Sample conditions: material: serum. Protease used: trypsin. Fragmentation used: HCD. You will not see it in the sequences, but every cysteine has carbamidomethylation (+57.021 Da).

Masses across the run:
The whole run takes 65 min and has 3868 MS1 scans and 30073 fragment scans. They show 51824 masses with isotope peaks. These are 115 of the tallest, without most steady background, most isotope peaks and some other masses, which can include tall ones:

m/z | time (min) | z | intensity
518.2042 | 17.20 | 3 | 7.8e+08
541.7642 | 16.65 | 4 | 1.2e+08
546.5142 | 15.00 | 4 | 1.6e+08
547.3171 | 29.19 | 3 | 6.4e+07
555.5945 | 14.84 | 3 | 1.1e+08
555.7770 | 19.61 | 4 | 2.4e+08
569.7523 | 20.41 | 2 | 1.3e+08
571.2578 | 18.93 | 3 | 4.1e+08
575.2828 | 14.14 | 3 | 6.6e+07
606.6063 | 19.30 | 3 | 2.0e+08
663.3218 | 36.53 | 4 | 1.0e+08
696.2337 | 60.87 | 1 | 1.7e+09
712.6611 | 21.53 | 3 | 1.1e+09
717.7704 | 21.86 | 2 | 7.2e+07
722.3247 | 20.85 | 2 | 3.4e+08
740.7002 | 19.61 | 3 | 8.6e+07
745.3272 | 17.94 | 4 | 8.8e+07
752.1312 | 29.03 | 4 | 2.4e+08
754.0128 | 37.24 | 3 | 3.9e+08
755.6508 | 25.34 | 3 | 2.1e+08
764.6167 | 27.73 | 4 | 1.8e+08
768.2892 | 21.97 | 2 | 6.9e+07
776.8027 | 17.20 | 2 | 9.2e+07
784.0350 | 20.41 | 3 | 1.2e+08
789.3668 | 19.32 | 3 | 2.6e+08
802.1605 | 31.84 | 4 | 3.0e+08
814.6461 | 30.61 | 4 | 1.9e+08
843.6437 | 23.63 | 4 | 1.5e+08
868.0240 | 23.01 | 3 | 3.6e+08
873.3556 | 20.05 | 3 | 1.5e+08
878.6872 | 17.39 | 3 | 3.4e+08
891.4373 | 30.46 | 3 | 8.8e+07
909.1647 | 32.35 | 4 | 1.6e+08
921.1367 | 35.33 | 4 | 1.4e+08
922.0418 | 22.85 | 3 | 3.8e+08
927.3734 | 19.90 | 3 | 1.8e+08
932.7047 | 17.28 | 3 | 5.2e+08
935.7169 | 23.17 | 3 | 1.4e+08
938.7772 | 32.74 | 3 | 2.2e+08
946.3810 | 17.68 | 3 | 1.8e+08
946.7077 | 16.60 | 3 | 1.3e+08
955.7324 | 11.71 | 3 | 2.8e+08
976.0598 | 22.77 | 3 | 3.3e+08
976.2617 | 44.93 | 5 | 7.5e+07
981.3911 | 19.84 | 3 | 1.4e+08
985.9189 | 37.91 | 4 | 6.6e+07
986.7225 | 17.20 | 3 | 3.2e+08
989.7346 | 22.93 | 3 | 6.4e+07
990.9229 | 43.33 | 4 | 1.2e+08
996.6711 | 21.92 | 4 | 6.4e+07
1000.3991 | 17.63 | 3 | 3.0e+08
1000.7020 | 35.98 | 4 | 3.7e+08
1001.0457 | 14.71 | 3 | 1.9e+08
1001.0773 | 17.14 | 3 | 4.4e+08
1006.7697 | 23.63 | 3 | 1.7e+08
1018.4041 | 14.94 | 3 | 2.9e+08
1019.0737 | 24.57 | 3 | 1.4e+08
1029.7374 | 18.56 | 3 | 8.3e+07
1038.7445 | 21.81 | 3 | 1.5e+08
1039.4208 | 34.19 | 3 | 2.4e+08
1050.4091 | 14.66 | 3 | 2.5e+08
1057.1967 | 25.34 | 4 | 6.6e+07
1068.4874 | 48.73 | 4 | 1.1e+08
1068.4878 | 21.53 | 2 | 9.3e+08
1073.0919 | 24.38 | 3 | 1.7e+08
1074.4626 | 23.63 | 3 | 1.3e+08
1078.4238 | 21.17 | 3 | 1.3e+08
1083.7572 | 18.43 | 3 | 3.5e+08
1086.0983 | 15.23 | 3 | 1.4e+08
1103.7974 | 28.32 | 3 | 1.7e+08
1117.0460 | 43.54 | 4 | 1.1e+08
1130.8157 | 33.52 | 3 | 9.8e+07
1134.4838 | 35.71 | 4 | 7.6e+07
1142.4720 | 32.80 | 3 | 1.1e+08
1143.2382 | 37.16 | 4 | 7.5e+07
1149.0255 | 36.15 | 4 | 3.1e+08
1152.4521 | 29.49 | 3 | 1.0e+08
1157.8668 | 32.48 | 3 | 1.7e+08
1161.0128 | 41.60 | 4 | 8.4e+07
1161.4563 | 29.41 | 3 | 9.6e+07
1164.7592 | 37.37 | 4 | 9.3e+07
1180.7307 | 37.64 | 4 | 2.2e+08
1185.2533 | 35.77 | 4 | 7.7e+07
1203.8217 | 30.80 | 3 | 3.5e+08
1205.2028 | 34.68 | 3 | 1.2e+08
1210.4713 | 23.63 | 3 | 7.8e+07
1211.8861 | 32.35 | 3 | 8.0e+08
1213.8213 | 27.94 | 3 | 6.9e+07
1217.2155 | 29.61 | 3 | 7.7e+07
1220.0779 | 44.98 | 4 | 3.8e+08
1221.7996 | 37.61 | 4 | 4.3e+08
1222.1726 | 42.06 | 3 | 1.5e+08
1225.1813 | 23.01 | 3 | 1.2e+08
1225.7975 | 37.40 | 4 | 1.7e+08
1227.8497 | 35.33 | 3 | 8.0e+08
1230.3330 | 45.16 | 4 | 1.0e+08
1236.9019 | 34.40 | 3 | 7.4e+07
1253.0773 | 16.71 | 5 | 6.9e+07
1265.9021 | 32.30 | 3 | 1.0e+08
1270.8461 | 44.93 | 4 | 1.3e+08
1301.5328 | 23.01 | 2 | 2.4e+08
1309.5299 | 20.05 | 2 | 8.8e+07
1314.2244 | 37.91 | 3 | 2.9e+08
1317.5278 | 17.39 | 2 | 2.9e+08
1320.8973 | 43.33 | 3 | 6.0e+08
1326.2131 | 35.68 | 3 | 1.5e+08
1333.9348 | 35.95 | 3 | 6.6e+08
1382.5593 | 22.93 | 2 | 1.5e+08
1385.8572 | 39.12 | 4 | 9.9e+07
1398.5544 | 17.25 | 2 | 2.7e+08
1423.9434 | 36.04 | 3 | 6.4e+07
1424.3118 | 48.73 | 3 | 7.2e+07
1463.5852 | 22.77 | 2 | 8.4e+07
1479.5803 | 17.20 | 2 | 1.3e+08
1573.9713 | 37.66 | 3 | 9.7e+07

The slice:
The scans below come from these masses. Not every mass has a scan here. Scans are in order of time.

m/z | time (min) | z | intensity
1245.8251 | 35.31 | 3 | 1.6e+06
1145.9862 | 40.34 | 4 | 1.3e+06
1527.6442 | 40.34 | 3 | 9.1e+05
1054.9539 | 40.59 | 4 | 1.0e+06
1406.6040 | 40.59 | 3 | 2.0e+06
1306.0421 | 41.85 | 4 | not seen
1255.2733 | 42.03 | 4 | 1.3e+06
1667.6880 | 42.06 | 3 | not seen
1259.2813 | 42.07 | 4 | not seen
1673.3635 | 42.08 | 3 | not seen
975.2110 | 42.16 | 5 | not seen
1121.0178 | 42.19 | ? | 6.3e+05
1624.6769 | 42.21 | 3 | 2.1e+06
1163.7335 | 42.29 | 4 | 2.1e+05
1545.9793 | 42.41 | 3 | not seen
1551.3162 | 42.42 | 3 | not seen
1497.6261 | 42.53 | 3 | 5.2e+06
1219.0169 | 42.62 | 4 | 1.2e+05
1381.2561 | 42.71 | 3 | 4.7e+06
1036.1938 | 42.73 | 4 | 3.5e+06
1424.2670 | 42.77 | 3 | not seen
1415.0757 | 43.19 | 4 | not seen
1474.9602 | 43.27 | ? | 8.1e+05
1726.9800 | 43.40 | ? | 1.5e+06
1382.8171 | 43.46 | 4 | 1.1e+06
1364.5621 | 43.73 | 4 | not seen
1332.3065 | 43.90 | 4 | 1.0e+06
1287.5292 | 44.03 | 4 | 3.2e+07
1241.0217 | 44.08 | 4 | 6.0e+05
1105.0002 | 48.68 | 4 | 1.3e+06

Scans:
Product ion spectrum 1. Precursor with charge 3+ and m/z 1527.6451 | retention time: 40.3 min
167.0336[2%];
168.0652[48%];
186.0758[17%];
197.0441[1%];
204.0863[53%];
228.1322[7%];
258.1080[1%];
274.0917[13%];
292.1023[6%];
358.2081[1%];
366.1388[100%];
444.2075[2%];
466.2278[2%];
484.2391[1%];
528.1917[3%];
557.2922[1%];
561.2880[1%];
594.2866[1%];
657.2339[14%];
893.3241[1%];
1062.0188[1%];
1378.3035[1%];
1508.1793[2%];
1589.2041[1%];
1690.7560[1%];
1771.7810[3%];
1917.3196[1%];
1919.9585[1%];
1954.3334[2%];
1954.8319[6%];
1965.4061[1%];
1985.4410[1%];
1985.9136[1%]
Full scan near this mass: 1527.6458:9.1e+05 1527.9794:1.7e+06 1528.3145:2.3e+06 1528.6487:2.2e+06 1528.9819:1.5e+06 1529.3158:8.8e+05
Peak annotations: 358.2081 is y3 +PNK, 444.2075 is b4, 557.2922 is b5 +I, 168.0652 is HexNAc-2H2O, 186.0758 is HexNAc-H2O, 204.0863 is HexNAc, 366.1388 is HexHexNAc, 528.1917 is Hex2HexNAc, 1062.0188 is Y1²⁺, 1919.9585 is Y0, 228.1322 is internal VQ, 258.1080 is internal QE
Potential peptides:
1. SVQEIQATFFYFTPNK carrying about 2661 Da of N-glycan of unsettled composition - 90%

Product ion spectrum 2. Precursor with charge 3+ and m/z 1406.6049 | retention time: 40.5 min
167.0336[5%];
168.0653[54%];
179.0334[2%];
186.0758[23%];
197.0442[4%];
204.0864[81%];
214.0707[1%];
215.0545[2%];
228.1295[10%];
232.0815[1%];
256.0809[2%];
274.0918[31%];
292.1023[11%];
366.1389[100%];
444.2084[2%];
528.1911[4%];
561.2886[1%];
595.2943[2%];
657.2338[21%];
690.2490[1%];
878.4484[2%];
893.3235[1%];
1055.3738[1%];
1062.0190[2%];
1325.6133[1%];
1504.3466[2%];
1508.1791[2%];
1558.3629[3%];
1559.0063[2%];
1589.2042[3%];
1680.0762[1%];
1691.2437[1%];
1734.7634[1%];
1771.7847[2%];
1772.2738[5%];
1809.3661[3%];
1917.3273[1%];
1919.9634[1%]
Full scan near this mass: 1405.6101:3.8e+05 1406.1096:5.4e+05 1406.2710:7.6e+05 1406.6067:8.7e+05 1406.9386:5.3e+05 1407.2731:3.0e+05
Peak annotations: no ion series assigned
Potential peptides: no confident match

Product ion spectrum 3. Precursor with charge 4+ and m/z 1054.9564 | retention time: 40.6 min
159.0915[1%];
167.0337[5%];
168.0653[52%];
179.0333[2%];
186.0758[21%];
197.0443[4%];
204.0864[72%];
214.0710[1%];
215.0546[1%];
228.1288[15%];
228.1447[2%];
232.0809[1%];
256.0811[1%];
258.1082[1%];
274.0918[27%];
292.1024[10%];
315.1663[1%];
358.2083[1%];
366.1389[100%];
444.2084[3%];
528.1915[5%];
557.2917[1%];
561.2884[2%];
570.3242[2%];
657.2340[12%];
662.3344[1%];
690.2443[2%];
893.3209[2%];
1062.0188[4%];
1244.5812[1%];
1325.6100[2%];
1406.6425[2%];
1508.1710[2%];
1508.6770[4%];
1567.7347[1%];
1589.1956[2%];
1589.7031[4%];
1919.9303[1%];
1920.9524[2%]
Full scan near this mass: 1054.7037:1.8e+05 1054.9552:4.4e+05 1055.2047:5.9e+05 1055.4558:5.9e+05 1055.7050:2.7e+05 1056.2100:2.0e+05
Peak annotations: 358.2083 is y3 +PNK, 315.1663 is b3 +SVQ, 444.2084 is b4 +E, 557.2917 is b5 +I, 168.0653 is HexNAc-2H2O, 186.0758 is HexNAc-H2O, 204.0864 is HexNAc, 366.1389 is HexHexNAc, 528.1915 is Hex2HexNAc, 1062.0188 is Y1²⁺, 1244.5812 is Y3²⁺, 1325.6100 is Y4²⁺, 1406.6425 is Y5²⁺, 1919.9303 is Y0, 258.1082 is internal QE
Potential peptides:
1. SVQEIQATFFYFTPNK with an N-glycan of about 2296 Da, composition not settled, taking the precursor as the M+1 isotope peak - 90%

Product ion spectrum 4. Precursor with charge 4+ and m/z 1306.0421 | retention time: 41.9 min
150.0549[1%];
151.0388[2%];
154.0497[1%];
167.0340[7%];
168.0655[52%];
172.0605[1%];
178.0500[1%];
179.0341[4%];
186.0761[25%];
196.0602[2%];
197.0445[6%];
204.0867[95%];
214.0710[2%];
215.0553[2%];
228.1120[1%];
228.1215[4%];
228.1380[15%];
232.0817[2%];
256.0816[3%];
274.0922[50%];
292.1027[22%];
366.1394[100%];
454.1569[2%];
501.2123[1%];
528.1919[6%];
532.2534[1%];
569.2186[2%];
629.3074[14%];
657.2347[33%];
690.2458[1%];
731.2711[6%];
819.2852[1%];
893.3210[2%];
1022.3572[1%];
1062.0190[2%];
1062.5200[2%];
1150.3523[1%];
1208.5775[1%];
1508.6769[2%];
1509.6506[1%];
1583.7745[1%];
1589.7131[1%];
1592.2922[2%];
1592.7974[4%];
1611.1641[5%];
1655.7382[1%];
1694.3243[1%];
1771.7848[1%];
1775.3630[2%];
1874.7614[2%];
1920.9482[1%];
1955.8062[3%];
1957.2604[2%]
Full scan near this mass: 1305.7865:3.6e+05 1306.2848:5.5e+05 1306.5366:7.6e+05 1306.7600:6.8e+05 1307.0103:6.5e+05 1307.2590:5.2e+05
Peak annotations: no ion series assigned
Potential peptides: none found

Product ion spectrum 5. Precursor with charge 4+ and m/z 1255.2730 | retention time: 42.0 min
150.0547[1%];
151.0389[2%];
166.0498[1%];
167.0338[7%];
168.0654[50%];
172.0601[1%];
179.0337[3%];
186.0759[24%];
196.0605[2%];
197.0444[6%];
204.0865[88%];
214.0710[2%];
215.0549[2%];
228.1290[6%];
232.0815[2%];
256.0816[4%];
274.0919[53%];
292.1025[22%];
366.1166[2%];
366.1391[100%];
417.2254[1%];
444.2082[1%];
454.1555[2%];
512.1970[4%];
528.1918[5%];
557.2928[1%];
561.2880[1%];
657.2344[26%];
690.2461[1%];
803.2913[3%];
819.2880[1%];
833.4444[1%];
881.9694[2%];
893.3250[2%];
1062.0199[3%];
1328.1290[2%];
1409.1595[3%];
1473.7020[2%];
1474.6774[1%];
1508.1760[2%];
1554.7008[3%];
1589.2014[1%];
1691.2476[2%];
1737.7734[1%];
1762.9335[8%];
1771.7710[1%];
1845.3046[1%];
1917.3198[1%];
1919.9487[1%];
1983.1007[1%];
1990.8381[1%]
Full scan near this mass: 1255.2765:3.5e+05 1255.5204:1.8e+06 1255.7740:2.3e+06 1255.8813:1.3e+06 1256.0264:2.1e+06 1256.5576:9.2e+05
Peak annotations: no ion series assigned
Potential peptides: unidentified

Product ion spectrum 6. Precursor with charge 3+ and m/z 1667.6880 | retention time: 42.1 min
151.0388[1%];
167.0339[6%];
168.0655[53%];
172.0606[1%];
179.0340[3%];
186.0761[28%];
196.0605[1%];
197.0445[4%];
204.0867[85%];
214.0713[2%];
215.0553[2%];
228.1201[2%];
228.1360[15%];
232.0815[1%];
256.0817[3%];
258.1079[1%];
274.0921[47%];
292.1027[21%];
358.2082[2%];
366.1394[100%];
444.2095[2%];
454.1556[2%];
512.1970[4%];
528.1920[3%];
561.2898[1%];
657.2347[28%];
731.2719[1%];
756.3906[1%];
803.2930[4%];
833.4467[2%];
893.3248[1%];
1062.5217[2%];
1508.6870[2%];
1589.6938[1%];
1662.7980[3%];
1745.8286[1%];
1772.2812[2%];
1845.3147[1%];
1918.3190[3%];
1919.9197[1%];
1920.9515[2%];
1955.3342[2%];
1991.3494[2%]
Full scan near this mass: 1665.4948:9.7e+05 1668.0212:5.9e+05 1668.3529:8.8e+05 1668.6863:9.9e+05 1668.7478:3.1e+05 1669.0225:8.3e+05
Peak annotations: no ion series assigned
Potential peptides: no peptide assigned

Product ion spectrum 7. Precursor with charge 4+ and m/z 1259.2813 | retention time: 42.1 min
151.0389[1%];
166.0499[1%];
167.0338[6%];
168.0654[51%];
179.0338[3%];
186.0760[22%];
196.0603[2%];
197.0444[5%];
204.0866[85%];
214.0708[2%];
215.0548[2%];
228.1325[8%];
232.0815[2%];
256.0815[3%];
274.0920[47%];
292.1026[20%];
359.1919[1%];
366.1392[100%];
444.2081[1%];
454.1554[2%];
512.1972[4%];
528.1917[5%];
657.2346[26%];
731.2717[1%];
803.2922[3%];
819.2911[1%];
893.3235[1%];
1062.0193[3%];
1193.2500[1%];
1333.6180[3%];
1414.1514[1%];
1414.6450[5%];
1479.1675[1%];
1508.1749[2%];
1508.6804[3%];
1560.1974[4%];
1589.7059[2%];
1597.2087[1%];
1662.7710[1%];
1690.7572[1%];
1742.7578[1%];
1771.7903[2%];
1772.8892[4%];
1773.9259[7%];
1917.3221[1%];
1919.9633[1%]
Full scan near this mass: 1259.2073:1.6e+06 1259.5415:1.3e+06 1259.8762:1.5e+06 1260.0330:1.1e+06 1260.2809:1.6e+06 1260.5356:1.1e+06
Peak annotations: no ion series assigned
Potential peptides: none found

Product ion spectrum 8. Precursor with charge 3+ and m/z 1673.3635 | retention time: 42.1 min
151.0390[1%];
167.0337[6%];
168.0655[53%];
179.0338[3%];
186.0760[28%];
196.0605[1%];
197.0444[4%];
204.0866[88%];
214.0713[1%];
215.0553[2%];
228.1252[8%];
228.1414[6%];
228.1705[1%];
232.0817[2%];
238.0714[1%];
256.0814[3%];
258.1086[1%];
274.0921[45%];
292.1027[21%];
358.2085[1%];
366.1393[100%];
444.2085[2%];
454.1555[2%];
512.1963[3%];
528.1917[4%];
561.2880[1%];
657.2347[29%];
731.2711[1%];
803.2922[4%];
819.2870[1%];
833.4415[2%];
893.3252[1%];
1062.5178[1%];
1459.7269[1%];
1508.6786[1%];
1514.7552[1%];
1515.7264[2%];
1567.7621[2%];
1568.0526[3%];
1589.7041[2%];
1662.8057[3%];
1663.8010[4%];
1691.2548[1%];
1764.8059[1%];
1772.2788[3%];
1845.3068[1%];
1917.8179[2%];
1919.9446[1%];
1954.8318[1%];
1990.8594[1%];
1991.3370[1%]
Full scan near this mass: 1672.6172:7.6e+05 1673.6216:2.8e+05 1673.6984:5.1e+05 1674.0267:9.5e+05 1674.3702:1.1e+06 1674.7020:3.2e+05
Peak annotations: no ion series assigned
Potential peptides: no confident match

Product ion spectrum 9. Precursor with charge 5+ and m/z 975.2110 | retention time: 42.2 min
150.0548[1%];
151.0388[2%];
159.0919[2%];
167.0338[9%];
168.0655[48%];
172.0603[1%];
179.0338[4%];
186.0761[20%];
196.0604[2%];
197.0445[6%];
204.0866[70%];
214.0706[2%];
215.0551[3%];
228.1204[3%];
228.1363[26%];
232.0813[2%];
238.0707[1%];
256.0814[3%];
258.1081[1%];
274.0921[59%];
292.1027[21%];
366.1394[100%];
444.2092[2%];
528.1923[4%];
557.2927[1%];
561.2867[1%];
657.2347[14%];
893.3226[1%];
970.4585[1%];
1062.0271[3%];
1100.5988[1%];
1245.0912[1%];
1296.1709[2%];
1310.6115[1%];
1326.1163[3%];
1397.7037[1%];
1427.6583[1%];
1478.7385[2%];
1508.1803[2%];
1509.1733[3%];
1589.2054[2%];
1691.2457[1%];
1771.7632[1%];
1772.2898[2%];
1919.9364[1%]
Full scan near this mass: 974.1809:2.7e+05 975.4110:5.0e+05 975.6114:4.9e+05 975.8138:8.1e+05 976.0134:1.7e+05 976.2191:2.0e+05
Peak annotations: no ion series assigned
Potential peptides: no peptide assigned

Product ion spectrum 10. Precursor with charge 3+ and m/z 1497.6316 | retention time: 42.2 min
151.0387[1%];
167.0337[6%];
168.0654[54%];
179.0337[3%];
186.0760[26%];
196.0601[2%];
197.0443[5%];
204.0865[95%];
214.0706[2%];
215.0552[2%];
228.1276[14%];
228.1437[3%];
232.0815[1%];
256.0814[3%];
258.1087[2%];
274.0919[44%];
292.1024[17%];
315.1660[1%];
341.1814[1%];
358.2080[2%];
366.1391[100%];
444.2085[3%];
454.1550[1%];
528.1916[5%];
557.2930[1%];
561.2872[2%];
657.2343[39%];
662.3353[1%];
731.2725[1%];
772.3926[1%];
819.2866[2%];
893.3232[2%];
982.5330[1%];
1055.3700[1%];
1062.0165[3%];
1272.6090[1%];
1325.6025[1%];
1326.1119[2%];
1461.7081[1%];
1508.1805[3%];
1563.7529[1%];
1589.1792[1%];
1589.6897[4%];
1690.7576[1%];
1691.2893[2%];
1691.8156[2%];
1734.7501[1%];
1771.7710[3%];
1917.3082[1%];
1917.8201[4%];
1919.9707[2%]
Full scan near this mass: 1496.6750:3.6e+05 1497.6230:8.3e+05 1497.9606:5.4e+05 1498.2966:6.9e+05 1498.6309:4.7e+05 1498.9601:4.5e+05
Peak annotations: 358.2080 is y3 +PNK, 315.1660 is b3 +SVQ, 444.2085 is b4 +E, 557.2930 is b5 +I, 1461.7081 is b12, 341.1814 is y3-NH3, 168.0654 is HexNAc-2H2O, 186.0760 is HexNAc-H2O, 204.0865 is HexNAc, 274.0919 is NeuAc-H2O, 292.1024 is NeuAc, 366.1391 is HexHexNAc, 528.1916 is Hex2HexNAc, 657.2343 is HexHexNAcNeuAc, 1062.0165 is Y1²⁺, 1325.6025 is Y4²⁺, 258.1087 is internal QE, 1326.1119 is Y4²⁺ 13C
Potential peptides:
1. SVQEIQATFFYFTPN[+2569.9046]K via the M+1 peak - 90%

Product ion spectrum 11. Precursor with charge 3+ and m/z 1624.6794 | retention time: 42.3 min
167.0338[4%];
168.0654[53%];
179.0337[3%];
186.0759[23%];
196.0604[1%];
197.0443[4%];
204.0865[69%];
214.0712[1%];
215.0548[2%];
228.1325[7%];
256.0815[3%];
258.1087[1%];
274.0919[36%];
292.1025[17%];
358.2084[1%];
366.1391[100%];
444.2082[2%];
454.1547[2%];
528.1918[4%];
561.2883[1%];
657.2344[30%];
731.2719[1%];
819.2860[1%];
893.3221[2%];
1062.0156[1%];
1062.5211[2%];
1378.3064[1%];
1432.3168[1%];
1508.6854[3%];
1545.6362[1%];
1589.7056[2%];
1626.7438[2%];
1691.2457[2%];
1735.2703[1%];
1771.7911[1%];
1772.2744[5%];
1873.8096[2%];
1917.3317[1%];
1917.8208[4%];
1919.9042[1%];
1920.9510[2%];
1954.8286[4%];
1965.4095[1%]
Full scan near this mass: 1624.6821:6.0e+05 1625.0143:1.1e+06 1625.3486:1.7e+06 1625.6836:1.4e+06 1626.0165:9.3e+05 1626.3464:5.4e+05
Peak annotations: no ion series assigned
Potential peptides: unidentified

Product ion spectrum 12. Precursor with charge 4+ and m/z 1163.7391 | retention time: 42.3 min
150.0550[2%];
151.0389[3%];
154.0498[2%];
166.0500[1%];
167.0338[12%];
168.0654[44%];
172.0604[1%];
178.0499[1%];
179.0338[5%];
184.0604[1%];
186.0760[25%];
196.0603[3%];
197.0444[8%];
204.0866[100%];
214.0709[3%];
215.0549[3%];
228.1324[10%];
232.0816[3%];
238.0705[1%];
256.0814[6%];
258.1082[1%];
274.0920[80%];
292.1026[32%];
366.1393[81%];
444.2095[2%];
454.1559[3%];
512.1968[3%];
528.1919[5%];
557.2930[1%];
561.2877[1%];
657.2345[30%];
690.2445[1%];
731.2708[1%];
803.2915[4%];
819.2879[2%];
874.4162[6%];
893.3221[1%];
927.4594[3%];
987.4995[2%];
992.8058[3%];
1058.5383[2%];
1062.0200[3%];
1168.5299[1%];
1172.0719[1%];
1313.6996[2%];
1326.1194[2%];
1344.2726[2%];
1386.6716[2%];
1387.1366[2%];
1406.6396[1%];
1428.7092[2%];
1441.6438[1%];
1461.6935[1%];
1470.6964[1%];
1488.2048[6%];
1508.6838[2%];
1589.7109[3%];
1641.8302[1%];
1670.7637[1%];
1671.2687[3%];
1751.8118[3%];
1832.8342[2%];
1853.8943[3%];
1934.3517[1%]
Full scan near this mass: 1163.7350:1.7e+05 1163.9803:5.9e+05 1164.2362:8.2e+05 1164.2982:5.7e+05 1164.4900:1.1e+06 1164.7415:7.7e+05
Peak annotations: 444.2095 is b4, 557.2930 is b5 +I, 1461.6935 is b12, 168.0654 is HexNAc-2H2O, 186.0760 is HexNAc-H2O, 204.0866 is HexNAc, 274.0920 is NeuAc-H2O, 292.1026 is NeuAc, 366.1393 is HexHexNAc, 528.1919 is Hex2HexNAc, 657.2345 is HexHexNAcNeuAc, 1062.0200 is Y1²⁺, 1406.6396 is Y5²⁺, 228.1324 is internal VQ, 258.1082 is internal QE
Potential peptides:
1. SVQEIQATFFYFTPNK plus an N-glycan near 2732 Da; its composition is open - 90%

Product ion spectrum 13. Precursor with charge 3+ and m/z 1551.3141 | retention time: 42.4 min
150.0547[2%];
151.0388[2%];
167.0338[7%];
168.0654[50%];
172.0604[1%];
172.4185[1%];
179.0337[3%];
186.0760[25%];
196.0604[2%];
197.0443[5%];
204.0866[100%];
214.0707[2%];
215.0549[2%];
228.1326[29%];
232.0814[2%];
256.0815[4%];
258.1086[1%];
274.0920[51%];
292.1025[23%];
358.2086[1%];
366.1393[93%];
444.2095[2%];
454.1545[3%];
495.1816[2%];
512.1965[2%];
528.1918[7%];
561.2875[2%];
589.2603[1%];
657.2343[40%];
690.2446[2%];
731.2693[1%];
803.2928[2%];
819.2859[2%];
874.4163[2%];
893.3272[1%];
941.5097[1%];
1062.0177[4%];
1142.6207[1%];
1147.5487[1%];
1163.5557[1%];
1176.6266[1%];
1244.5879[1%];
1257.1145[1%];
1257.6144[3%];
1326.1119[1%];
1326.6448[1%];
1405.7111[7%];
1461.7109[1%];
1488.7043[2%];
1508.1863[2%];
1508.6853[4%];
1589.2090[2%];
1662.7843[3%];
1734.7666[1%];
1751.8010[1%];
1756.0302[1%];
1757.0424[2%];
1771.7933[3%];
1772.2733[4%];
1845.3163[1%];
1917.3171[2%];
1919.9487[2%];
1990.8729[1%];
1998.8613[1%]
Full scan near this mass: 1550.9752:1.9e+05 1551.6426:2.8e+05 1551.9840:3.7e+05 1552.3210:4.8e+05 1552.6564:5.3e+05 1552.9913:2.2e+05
Peak annotations: 358.2086 is y3 +PNK, 444.2095 is b4, 1461.7109 is b12, 1147.5487 is y9-NH3, 168.0654 is HexNAc-2H2O, 186.0760 is HexNAc-H2O, 204.0866 is HexNAc, 274.0920 is NeuAc-H2O, 292.1025 is NeuAc, 366.1393 is HexHexNAc, 528.1918 is Hex2HexNAc, 657.2343 is HexHexNAcNeuAc, 1062.0177 is Y1²⁺, 1163.5557 is Y2²⁺, 1244.5879 is Y3²⁺, 1919.9487 is Y0, 228.1326 is internal VQ, 258.1086 is internal QE
Potential peptides:
1. SVQEIQATFFYFTPNK, glycosylated (about 2732 Da of glycan, composition uncertain) - 90%

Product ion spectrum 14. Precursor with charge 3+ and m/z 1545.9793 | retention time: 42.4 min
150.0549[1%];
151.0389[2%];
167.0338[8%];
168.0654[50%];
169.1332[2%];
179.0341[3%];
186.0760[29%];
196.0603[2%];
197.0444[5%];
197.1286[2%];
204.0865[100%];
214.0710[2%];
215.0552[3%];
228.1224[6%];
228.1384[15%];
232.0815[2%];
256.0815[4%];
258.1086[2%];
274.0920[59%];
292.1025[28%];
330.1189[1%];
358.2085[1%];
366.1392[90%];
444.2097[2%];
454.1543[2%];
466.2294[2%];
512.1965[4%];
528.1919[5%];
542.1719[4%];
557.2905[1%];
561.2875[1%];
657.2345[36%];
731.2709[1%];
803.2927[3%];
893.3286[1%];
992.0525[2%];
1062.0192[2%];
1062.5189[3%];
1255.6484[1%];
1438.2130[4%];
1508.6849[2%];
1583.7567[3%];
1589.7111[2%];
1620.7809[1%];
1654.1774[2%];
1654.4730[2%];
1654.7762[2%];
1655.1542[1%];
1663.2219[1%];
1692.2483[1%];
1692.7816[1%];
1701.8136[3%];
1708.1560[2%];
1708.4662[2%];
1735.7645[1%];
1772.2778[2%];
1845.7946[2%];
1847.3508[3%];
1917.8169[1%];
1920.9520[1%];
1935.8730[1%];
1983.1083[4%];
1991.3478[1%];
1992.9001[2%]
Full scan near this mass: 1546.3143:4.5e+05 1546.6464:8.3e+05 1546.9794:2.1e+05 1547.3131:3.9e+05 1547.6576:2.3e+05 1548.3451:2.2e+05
Peak annotations: no ion series assigned
Potential peptides: no confident match

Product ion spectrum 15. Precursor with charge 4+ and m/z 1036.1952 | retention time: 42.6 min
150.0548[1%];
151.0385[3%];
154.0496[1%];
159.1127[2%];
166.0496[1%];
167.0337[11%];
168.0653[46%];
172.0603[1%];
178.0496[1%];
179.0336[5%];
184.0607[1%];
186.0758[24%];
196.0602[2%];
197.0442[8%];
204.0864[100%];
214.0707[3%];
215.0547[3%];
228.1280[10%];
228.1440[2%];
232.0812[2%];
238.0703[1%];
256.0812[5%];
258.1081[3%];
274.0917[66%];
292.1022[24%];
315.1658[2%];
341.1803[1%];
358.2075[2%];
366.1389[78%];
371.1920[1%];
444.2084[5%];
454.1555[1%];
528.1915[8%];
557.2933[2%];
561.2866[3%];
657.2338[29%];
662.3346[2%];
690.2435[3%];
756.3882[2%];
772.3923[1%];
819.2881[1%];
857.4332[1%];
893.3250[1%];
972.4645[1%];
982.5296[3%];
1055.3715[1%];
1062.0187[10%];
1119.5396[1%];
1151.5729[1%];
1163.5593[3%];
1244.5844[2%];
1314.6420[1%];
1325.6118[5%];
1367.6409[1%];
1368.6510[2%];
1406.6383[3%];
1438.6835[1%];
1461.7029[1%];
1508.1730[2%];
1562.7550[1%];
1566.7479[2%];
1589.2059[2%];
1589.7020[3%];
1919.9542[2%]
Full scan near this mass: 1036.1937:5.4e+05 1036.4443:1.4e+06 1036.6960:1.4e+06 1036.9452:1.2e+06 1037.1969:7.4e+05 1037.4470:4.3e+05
Peak annotations: 358.2075 is y3 +PNK, 315.1658 is b3 +SVQ, 444.2084 is b4 +E, 557.2933 is b5 +I, 756.3882 is b7 +QA, 857.4332 is b8 +T, 1151.5729 is b10 +FF, 1314.6420 is b11 +Y, 1461.7029 is b12 +F, 1562.7550 is b13 +T, 341.1803 is y3-NH3, 159.1127 is a2, 168.0653 is HexNAc-2H2O, 186.0758 is HexNAc-H2O, 204.0864 is HexNAc, 274.0917 is NeuAc-H2O, 292.1022 is NeuAc, 366.1389 is HexHexNAc, 528.1915 is Hex2HexNAc, 657.2338 is HexHexNAcNeuAc, 1062.0187 is Y1²⁺, 1163.5593 is Y2²⁺, 1244.5844 is Y3²⁺, 1325.6118 is Y4²⁺, 1406.6383 is Y5²⁺, 1919.9542 is Y0, 258.1081 is internal QE, 371.1920 is internal QEI
Potential peptides:
1. SVQEIQATFFYFTPNK carrying about 2222 Da of N-glycan of unsettled composition - 90%

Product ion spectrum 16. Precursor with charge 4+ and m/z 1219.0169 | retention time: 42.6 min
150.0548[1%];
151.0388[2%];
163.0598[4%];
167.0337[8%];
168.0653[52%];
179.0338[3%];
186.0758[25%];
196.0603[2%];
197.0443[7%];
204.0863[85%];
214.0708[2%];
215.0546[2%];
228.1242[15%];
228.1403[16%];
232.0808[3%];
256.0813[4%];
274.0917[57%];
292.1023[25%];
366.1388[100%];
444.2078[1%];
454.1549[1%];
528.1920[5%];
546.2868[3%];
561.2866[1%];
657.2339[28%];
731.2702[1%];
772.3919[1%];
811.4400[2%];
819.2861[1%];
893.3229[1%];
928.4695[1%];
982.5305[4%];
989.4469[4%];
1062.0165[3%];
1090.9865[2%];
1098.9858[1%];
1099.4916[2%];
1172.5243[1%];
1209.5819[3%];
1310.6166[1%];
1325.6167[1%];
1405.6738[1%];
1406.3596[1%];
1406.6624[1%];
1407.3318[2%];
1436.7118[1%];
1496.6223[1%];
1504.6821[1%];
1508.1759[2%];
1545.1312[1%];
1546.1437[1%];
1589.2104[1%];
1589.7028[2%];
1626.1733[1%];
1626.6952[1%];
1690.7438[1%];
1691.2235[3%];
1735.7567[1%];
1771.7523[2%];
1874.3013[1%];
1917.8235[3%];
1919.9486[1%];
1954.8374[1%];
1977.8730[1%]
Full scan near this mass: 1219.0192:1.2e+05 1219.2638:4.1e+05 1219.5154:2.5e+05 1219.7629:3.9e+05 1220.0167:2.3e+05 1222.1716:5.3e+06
Peak annotations: no ion series assigned
Potential peptides: unassigned

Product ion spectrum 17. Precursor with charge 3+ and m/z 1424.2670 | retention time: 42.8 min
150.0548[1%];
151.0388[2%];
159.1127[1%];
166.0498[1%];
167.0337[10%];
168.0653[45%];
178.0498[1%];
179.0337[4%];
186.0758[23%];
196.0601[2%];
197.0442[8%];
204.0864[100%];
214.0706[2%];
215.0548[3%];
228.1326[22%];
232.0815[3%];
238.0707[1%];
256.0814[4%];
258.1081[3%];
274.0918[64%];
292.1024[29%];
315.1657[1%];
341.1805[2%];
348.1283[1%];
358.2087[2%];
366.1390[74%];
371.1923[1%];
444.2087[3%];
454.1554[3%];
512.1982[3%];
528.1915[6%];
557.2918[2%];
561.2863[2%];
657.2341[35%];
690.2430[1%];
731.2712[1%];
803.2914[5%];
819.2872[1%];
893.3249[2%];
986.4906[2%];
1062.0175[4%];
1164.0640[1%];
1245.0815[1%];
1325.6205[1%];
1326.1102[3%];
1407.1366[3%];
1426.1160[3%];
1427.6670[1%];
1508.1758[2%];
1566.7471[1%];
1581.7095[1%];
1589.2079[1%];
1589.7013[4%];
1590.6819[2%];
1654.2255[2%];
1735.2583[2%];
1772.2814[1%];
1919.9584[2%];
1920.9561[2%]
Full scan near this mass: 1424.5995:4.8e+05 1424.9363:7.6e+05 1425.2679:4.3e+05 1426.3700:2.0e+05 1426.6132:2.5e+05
Peak annotations: 358.2087 is y3 +PNK, 315.1657 is b3 +SVQ, 444.2087 is b4 +E, 557.2918 is b5 +I, 341.1805 is y3-NH3, 986.4906 is b9-H2O, 159.1127 is a2, 168.0653 is HexNAc-2H2O, 186.0758 is HexNAc-H2O, 204.0864 is HexNAc, 274.0918 is NeuAc-H2O, 292.1024 is NeuAc, 366.1390 is HexHexNAc, 512.1982 is HexHexNAcFuc, 528.1915 is Hex2HexNAc, 657.2341 is HexHexNAcNeuAc, 1062.0175 is Y1²⁺, 1325.6205 is Y4²⁺, 1919.9584 is Y0, 228.1326 is internal VQ, 258.1081 is internal QE, 371.1923 is internal QEI, 1920.9561 is Y0 13C
Potential peptides:
1. SVQEIQATFFYFTPN[+2350.8304]K - 90%

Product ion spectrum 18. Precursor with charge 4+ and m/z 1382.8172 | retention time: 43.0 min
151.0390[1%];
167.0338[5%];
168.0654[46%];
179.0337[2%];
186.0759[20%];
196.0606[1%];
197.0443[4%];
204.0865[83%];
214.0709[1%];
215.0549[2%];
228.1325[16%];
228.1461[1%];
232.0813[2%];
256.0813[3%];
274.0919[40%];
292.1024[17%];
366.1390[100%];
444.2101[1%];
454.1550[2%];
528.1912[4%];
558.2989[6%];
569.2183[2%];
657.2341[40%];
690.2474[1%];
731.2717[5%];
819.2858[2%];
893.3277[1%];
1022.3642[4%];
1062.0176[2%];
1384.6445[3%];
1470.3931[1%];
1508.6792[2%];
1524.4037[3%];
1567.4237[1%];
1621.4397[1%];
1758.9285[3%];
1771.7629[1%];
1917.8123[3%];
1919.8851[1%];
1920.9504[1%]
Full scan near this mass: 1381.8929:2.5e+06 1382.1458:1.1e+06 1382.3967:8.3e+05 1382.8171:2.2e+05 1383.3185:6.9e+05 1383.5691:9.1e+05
Peak annotations: no ion series assigned
Potential peptides: not identified

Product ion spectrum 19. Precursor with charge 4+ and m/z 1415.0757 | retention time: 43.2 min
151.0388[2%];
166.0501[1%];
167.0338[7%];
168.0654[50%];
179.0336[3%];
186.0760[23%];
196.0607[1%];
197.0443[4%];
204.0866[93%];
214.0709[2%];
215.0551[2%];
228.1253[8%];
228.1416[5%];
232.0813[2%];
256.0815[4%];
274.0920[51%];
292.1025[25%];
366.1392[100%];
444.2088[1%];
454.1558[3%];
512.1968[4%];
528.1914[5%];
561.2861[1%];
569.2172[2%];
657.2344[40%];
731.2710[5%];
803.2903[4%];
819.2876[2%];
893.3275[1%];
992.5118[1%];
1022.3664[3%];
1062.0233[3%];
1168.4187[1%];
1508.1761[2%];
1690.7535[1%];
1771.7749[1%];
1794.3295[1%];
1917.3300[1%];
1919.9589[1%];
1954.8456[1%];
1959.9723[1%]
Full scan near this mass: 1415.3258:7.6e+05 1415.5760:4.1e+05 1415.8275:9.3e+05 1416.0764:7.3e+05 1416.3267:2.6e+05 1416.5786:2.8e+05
Peak annotations: no ion series assigned
Potential peptides: unidentified

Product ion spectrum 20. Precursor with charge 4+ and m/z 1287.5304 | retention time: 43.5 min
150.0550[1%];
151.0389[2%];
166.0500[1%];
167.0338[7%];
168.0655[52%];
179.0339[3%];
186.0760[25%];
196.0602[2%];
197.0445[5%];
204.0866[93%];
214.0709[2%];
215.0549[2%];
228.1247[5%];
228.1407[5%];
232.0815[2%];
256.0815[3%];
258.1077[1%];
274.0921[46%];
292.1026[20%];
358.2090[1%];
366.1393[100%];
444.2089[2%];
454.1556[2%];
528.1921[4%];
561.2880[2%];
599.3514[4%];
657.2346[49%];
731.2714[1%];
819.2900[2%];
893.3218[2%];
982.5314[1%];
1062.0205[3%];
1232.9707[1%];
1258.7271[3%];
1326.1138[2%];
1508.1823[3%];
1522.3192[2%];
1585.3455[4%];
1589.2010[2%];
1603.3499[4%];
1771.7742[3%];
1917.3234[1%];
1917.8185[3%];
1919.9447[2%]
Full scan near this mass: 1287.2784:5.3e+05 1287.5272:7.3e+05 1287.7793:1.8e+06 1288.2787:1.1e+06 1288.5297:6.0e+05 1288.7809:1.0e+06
Peak annotations: no ion series assigned
Potential peptides: none found

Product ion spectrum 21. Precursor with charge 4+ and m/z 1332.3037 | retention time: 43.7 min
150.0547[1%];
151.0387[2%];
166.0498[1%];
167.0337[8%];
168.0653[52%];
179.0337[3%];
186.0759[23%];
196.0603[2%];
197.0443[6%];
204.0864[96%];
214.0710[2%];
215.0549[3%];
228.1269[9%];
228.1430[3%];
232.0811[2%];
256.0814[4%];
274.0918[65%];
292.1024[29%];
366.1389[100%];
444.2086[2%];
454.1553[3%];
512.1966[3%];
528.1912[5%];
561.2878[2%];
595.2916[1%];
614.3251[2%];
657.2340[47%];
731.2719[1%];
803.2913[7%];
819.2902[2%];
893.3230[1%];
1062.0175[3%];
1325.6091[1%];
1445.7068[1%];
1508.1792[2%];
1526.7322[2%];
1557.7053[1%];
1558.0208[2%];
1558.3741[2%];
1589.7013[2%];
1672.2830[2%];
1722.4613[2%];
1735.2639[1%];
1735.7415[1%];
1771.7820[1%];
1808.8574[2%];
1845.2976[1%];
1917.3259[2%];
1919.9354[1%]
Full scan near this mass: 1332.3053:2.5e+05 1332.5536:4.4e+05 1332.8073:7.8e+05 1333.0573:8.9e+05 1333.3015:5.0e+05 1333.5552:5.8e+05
Peak annotations: no ion series assigned
Potential peptides: unknown

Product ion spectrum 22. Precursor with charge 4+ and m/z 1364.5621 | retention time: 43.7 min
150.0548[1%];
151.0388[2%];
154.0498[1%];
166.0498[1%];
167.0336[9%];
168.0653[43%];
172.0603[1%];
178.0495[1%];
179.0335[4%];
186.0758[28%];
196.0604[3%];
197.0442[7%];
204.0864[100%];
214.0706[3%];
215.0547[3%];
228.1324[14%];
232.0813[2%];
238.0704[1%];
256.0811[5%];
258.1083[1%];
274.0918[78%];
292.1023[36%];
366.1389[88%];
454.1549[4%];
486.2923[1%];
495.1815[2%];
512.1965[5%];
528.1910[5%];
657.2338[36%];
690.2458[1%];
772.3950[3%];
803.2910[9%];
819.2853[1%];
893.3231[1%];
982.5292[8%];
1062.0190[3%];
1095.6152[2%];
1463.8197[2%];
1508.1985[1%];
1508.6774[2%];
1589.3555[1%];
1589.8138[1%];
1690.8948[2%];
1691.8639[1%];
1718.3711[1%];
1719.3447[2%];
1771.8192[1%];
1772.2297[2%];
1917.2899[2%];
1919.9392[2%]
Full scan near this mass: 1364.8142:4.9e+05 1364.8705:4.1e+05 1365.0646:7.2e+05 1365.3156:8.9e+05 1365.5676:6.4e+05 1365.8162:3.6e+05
Peak annotations: no ion series assigned
Potential peptides: none found

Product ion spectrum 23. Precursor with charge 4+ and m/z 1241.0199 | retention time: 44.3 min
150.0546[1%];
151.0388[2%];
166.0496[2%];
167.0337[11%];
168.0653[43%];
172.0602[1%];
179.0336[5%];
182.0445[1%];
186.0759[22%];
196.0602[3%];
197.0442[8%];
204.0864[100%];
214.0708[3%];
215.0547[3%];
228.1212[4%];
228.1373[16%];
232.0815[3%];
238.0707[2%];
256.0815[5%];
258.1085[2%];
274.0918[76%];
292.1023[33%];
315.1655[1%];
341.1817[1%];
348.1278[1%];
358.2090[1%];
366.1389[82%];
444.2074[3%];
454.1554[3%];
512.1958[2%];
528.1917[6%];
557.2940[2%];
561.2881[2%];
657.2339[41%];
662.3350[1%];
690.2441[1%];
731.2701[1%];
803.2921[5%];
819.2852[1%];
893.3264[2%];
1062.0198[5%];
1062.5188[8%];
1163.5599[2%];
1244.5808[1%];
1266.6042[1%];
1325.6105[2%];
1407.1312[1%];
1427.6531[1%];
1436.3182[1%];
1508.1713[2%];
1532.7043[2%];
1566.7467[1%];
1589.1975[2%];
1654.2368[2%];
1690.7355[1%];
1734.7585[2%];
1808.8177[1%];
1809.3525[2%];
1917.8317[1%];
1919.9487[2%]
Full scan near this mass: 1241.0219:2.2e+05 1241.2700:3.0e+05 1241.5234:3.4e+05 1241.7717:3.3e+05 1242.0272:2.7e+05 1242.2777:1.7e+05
Peak annotations: 358.2090 is y3 +PNK, 315.1655 is b3 +SVQ, 444.2074 is b4 +E, 557.2940 is b5 +I, 341.1817 is y3-NH3, 168.0653 is HexNAc-2H2O, 186.0759 is HexNAc-H2O, 204.0864 is HexNAc, 274.0918 is NeuAc-H2O, 292.1023 is NeuAc, 366.1389 is HexHexNAc, 512.1958 is HexHexNAcFuc, 528.1917 is Hex2HexNAc, 657.2339 is HexHexNAcNeuAc, 1062.0198 is Y1²⁺, 1163.5599 is Y2²⁺, 1244.5808 is Y3²⁺, 1325.6105 is Y4²⁺, 1919.9487 is Y0, 258.1085 is internal QE, 1062.5188 is Y1²⁺ 13C
Potential peptides:
1. SVQEIQATFFYFTPN[+3040.0682]K via the M+1 peak - 90%

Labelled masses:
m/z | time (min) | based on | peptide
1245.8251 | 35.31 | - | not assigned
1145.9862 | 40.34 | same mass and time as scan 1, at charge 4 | SVQEIQATFFYFTPNK carrying about 2661 Da of N-glycan of unsettled composition
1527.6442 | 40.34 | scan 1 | SVQEIQATFFYFTPNK with an N-glycan of about 2661 Da, composition not settled
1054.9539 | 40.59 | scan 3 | SVQEIQATFFYFTPNK plus an N-glycan near 2296 Da; its composition is open, taking the precursor as the M+1 isotope peak
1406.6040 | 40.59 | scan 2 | not assigned
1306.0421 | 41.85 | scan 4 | not assigned
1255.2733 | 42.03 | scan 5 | not assigned
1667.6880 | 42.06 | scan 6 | not assigned
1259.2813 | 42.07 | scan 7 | not assigned
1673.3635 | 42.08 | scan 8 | not assigned
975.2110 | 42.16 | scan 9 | not assigned
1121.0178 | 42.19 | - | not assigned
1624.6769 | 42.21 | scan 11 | not assigned
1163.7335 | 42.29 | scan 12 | SVQEIQATFFYFTPNK plus an N-glycan near 2732 Da; its composition is open
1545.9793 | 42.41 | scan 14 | not assigned
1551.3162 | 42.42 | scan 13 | SVQEIQATFFYFTPNK plus an N-glycan near 2732 Da; its composition is open
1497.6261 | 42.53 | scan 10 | SVQEIQATFFYFTPN[+2569.9046]K via the M+1 peak
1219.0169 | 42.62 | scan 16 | not assigned
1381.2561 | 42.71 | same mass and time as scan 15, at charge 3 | SVQEIQATFFYFTPNK carrying about 2222 Da of N-glycan of unsettled composition
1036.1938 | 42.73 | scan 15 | SVQEIQATFFYFTPNK with an N-glycan of about 2222 Da, composition not settled
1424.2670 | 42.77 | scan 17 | SVQEIQATFFYFTPN[+2350.8304]K
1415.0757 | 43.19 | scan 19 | not assigned
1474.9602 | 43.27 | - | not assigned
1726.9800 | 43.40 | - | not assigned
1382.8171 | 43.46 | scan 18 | not assigned
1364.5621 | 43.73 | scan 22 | not assigned
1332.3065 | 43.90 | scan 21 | not assigned
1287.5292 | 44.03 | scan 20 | not assigned
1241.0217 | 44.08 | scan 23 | SVQEIQATFFYFTPN[+3040.0682]K via the M+1 peak
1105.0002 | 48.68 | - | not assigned